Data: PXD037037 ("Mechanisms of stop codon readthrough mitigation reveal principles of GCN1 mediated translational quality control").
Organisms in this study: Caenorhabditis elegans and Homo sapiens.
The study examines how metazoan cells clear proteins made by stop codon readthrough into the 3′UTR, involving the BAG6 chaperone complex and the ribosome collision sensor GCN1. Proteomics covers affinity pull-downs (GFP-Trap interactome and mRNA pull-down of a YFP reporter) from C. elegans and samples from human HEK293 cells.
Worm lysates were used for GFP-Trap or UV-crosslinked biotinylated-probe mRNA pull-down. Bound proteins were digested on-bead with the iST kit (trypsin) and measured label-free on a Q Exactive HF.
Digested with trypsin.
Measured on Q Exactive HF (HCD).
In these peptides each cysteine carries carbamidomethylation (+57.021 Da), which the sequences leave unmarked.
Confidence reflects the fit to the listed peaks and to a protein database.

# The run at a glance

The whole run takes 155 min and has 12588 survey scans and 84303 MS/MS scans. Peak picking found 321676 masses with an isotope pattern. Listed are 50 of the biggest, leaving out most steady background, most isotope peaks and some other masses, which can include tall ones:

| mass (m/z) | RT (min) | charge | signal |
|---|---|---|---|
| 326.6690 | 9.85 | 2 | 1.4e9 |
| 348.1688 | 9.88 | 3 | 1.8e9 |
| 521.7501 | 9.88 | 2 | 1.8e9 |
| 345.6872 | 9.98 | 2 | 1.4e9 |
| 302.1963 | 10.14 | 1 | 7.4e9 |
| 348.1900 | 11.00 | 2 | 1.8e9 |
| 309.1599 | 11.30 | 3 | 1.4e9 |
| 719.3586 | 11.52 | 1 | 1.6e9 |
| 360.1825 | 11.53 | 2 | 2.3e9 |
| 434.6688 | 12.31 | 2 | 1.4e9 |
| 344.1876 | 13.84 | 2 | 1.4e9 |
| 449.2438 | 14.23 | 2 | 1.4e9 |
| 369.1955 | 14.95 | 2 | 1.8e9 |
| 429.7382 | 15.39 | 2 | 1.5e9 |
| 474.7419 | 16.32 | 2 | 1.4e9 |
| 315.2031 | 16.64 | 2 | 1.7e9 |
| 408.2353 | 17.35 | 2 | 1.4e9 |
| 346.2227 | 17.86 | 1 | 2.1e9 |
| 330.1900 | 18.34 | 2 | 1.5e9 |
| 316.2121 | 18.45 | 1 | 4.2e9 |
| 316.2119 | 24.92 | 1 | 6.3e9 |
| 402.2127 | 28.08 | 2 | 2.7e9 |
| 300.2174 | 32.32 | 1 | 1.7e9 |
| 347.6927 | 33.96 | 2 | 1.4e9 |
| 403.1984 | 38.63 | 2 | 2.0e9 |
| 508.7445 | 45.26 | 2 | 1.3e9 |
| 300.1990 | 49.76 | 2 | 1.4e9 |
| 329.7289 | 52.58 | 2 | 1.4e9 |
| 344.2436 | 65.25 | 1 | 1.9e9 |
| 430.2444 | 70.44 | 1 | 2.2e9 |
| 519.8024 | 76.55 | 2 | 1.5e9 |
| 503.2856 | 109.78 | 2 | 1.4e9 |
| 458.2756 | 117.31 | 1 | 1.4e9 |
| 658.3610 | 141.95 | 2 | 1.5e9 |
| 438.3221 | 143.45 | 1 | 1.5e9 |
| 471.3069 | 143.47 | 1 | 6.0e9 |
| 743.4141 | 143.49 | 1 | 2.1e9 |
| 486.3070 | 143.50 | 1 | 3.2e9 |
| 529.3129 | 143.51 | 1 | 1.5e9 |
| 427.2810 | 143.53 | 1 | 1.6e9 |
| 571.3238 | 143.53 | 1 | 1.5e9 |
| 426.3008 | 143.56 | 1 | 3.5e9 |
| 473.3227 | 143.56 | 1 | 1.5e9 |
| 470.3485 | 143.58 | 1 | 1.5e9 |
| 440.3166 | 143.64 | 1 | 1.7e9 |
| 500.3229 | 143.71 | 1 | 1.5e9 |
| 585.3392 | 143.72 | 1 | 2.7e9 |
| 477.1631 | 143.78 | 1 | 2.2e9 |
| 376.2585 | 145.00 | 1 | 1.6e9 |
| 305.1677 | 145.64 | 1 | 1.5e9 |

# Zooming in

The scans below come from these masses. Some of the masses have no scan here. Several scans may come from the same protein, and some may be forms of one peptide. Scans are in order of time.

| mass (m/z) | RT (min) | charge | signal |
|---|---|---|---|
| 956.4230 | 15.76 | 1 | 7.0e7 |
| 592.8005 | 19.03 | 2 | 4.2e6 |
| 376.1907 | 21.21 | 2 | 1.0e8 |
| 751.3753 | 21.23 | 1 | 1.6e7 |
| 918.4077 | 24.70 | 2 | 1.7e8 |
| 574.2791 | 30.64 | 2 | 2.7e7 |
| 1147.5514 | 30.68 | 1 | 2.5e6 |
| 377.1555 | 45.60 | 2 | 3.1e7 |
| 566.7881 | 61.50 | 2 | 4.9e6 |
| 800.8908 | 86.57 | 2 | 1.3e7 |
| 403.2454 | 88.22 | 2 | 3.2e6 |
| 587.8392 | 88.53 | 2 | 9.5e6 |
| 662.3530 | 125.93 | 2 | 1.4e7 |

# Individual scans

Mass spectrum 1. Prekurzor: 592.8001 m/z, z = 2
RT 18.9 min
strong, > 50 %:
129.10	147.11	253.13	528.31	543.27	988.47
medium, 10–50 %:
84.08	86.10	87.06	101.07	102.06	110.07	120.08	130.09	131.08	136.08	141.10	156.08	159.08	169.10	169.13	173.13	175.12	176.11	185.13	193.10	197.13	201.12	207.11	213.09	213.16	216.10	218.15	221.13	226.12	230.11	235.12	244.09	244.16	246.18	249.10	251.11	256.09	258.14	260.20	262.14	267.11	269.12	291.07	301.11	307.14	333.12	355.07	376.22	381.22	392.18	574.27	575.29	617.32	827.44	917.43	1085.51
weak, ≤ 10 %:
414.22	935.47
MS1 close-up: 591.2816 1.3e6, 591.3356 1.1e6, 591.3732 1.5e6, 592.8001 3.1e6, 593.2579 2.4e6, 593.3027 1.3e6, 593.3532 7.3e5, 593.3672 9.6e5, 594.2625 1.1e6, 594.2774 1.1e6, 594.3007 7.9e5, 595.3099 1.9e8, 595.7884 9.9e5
Annotation: 147.11: y1 +K; 246.18: y2 +V; 617.32: y5 +NQE; 917.43: y8 +GNE; 988.47: y9 +A; 543.27: y10²⁺ +P; 197.13: b2 +VP; 129.10: y1-H2O; 130.09: y1-NH3; 169.13: a2; 226.12: int. PAG; 301.11: int. GNE; 84.08: imm(K-NH3); 87.06: imm(N); 101.07: imm(Q); 102.06: imm(E)
ID: VPAGNENQEVK - 99%

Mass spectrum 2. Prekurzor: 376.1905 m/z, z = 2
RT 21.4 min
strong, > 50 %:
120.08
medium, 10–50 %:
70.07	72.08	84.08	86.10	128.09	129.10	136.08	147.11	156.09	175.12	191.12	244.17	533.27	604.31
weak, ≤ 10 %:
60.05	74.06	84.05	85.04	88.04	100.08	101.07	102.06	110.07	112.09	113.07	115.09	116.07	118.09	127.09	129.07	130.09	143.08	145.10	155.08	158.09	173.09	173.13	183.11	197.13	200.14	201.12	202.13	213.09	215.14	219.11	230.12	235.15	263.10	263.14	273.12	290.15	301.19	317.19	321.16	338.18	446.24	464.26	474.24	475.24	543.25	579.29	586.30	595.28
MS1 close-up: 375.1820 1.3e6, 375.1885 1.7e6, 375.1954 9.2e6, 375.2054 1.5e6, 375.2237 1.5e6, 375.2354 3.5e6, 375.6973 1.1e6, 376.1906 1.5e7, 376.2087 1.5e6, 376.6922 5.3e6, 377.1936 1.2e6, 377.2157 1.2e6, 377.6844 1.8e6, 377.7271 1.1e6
Annotation: 175.12: y1 +R; 290.15: y2 +D; 446.24: y4 +GV; 533.27: y5 +S; 604.31: y6 +A; 219.11: b2 +FA; 158.09: y1-NH3; 273.12: y2-NH3; 586.30: y6-H2O; 191.12: a2; 60.05: imm(S); 72.08: imm(V); 88.04: imm(D); 112.09: imm(R-NH3); 120.08: imm(F)
ID: FASGVDR - 98%

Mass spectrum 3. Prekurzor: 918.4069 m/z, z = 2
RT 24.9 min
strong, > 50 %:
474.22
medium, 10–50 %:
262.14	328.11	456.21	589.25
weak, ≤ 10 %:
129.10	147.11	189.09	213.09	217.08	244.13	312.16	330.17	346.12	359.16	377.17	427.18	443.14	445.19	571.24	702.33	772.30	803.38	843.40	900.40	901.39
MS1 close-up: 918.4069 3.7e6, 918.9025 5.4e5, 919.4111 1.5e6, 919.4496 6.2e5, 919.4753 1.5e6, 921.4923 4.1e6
Annotation: none made
ID: no confident match

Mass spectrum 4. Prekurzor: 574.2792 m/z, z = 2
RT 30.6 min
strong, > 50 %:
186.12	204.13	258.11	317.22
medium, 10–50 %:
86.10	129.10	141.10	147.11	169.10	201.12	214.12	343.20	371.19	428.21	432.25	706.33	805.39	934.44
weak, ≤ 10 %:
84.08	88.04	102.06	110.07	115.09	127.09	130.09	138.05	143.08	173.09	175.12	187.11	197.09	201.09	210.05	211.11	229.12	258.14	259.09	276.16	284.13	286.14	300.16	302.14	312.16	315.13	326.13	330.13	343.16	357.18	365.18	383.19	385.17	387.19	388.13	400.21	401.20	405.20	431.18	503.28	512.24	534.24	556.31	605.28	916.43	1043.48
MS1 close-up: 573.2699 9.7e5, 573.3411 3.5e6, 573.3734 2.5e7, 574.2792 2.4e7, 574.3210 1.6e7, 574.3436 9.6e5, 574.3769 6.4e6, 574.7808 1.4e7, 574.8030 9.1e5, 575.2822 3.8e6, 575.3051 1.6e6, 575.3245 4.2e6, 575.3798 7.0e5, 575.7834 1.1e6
Annotation: 147.11: y1 +K; 276.16: y2 +E; 405.20: y3 +E; 534.24: y4 +E; 605.28: y5 +A; 706.33: y6 +T; 805.39: y7 +V; 934.44: y8 +E; 214.12: b2 +NV; 343.16: b3 +E; 129.10: y1-H2O; 130.09: y1-NH3; 258.14: y2-H2O; 387.19: y3-H2O; 916.43: y8-H2O; 197.09: b2-NH3; 326.13: b3-NH3; 186.12: a2; 284.13: int. TAE-H2O; 302.14: int. TAE; 330.13: int. AEE; 388.13: int. EEE; 401.20: int. EVTA; 431.18: int. TAEE; 84.08: imm(K-NH3); 102.06: imm(E)
ID: NVEVTAEEEK - 99%

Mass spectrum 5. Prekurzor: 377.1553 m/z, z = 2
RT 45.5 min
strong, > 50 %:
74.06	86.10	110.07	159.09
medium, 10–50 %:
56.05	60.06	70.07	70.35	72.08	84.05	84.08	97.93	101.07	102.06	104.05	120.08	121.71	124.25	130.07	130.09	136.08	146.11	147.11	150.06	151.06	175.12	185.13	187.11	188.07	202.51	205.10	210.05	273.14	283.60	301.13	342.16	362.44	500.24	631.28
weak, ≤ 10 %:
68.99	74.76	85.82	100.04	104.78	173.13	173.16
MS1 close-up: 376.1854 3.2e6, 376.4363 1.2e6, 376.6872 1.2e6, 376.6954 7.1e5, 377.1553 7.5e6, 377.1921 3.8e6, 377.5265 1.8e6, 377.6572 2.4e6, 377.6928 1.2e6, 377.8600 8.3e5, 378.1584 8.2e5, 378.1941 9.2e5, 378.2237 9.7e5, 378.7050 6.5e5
Annotation: none made
ID: unidentified

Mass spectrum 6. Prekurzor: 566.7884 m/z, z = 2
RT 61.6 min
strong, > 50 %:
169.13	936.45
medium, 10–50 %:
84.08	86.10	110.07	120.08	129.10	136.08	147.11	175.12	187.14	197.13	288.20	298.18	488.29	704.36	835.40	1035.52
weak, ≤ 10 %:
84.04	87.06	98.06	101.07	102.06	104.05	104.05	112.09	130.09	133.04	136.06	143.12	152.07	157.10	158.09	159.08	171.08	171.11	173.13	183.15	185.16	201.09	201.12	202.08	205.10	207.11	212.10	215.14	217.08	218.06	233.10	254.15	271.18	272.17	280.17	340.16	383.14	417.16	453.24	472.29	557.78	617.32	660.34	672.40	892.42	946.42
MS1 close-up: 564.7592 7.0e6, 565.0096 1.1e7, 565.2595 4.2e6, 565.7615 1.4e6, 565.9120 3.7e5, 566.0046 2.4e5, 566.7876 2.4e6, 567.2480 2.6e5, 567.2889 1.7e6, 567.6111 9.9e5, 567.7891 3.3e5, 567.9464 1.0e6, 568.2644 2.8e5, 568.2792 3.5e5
Annotation: 175.12: y1 +R; 288.20: y2 +I; 488.29: y4 +AE; 617.32: y5 +E; 704.36: y6 +S; 835.40: y7 +M; 936.45: y8 +T; 1035.52: y9 +V; 197.13: b2 +PV; 298.18: b3 +T; 158.09: y1-NH3; 271.18: y2-NH3; 280.17: b3-H2O; 169.13: a2; 557.78: precursor-H2O²⁺; 173.13: int. VT-CO; 201.09: int. EA; 201.12: int. VT; 205.10: int. TM-CO; 217.08: int. SE; 233.10: int. TM; 417.16: int. SEAE; 84.04: imm(E-H2O); 86.10: imm(L/I); 102.06: imm(E); 104.05: imm(M); 112.09: imm(R-NH3)
ID: PVTMSEAEIR - 99%

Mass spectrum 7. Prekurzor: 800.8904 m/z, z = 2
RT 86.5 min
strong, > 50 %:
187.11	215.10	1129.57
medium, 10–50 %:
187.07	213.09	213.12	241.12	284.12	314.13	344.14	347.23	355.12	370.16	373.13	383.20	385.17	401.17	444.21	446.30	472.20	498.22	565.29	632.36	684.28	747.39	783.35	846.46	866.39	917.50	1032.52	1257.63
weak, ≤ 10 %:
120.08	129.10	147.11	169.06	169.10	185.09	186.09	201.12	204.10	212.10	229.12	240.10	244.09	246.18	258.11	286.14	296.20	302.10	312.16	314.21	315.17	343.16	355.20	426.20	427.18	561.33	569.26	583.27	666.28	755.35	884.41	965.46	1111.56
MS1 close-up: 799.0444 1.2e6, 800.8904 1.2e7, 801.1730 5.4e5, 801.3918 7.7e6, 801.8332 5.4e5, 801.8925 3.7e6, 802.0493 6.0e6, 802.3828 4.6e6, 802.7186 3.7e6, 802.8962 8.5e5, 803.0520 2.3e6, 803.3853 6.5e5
Annotation: 147.11: y1 +K; 246.18: y2 +V; 347.23: y3 +T; 446.30: y4 +V; 561.33: y5 +D; 632.36: y6 +A; 747.39: y7 +D; 846.46: y8 +V; 917.50: y9 +A; 1032.52: y10 +D; 1129.57: y11 +P; 565.29: y11²⁺; 1257.63: y13 +GA; 215.10: b2 +DV; 344.14: b3 +E; 401.17: b4 +G; 472.20: b5 +A; 569.26: b6 +P; 684.28: b7 +D; 129.10: y1-H2O; 1111.56: y11-H2O; 666.28: b7-H2O; 187.11: a2; 444.21: a5; 169.06: int. EG-H2O; 169.10: int. AP; 185.09: int. PD-CO; 187.07: int. EG; 201.12: int. VT; 213.09: int. PD; 229.12: int. VE; 240.10: int. EGA-H2O; 258.11: int. EGA; 284.12: int. APD; 286.14: int. VEG; 302.10: int. DAD; 383.20: int. PDAV; 498.22: int. PDAVD
ID: DVEGAPDAVDADVTVK - 99%

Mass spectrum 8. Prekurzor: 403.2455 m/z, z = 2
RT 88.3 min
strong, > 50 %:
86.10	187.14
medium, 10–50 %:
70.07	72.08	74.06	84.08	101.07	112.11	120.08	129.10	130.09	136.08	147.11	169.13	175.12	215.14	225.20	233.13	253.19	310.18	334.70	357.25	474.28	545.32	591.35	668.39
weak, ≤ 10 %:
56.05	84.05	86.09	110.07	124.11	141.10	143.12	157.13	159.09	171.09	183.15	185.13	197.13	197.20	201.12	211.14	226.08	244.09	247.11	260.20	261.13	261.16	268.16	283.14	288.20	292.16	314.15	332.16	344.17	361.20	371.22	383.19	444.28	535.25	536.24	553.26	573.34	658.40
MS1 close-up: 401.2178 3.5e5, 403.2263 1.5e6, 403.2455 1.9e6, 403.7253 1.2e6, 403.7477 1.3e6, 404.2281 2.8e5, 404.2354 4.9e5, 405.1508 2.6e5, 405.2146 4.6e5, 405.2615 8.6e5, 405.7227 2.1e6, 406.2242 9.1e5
Annotation: 147.11: y1 +K; 260.20: y2 +L; 357.25: y3 +P; 444.28: y4 +S; 591.35: y5 +F; 215.14: b2 +TL; 129.10: y1-H2O; 130.09: y1-NH3; 573.34: y5-H2O; 197.13: b2-H2O; 74.06: a1; 187.14: a2; 183.15: int. PL-CO; 211.14: int. PL; 314.15: int. FSP-H2O; 332.16: int. FSP; 70.07: imm(P); 84.08: imm(K-NH3); 86.10: imm(L/I); 120.08: imm(F)
ID: TLFSPLK - 99%

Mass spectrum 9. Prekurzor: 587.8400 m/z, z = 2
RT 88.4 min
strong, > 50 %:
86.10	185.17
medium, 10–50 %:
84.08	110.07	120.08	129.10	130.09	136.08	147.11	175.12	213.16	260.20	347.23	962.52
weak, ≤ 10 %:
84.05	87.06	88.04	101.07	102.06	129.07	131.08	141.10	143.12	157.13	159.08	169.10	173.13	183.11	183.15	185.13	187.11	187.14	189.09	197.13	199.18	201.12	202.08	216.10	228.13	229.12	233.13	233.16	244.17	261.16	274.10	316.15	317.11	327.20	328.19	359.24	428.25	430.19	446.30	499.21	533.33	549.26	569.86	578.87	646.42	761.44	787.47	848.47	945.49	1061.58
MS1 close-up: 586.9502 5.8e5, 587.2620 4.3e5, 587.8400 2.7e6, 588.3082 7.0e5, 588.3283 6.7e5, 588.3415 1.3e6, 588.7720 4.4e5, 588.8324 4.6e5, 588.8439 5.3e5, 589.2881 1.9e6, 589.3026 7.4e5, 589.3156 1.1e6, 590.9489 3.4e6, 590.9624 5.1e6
Annotation: 147.11: y1 +K; 260.20: y2 +I; 347.23: y3 +S; 446.30: y4 +V; 533.33: y5 +S; 646.42: y6 +L; 761.44: y7 +D; 848.47: y8 +S; 962.52: y9 +N; 1061.58: y10 +V; 213.16: b2 +LV; 327.20: b3 +N; 129.10: y1-H2O; 130.09: y1-NH3; 945.49: y9-NH3; 185.17: a2; 169.10: int. SV-H2O; 173.13: int. LS-CO; 183.11: int. LS-H2O; 187.11: int. SV; 201.12: int. LS; 202.08: int. NS; 229.12: int. DL; 316.15: int. SDL; 317.11: int. NSD; 430.19: int. NSDL; 84.08: imm(K-NH3); 86.10: imm(L/I); 87.06: imm(N); 88.04: imm(D)
ID: LVNSDLSVSIK - 99%

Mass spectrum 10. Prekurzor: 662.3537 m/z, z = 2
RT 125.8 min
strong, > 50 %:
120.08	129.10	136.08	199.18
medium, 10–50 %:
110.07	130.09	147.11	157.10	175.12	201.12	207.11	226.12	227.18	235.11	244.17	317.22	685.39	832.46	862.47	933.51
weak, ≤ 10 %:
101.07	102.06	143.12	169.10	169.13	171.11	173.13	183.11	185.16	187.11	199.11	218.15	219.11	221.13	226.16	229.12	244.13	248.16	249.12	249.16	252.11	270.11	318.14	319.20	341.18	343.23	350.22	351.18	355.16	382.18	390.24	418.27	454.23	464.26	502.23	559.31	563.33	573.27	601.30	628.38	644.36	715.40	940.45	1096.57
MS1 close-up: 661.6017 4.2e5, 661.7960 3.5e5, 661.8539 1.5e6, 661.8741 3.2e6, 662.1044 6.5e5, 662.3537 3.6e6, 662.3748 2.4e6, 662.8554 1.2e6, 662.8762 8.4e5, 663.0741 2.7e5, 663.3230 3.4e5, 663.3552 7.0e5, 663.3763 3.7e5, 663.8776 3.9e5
Annotation: 147.11: y1 +K; 218.15: y2 +A; 317.22: y3 +V; 685.39: y7; 832.46: y8 +F; 933.51: y9 +T; 157.10: b2 +GV; 244.13: b3 +S; 130.09: y1-NH3; 201.12: y2-NH3; 226.12: b3-H2O; 129.10: a2; 270.11: int. GPD; 120.08: imm(F)
ID: GVSFTFGPDVVAK - 99%
Further peaks fit a co-eluting peptide: LLYAFAEATVPK/2 at m/z 661.87, with 227.18: b2; 244.17: y2; 343.23: y3; 390.24: b3; 644.36: y6; 715.40: y7; 862.47: y8; 1096.57: y10

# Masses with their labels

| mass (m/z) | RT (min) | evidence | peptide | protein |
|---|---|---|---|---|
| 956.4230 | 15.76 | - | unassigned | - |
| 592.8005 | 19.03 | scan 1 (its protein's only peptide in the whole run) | VPAGNENQEVK | ung-1 (rests on one peptide) |
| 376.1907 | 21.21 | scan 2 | FASGVDR | Mitochondrial import inner membrane translocase subunit Tim21 (O62198) |
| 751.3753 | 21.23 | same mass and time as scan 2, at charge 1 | FASGVDR | Mitochondrial import inner membrane translocase subunit Tim21 (O62198) |
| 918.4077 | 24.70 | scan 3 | unassigned | - |
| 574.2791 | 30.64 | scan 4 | NVEVTAEEEK | stim-1 |
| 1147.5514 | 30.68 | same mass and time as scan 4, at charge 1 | NVEVTAEEEK | stim-1 |
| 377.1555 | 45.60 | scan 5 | unassigned | - |
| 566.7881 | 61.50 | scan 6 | PVTMSEAEIR | gsp-1 |
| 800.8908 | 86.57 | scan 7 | DVEGAPDAVDADVTVK | Mitochondrial import inner membrane translocase subunit Tim21 (O62198) |
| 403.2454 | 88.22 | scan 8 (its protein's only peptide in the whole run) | TLFSPLK | Tetraspanin family protein (Q9GYM6) (rests on one peptide) |
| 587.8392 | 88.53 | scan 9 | LVNSDLSVSIK | rhi-1 |
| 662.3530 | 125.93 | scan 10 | GVSFTFGPDVVAK | gsp-1 |

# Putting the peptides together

- Scans 2 and 7: 2 peptides of Mitochondrial import inner membrane translocase subunit Tim21 (CELE_F32A11.1, O62198). These scans cover residues 155-170 and 299-305 of its 319 residues.
- Scans 6 and 10: 2 peptides of Serine/threonine-protein phosphatase PP1-alpha (gsp-1, Q27497). These scans cover residues 27-36 and 222-234 of its 329 residues.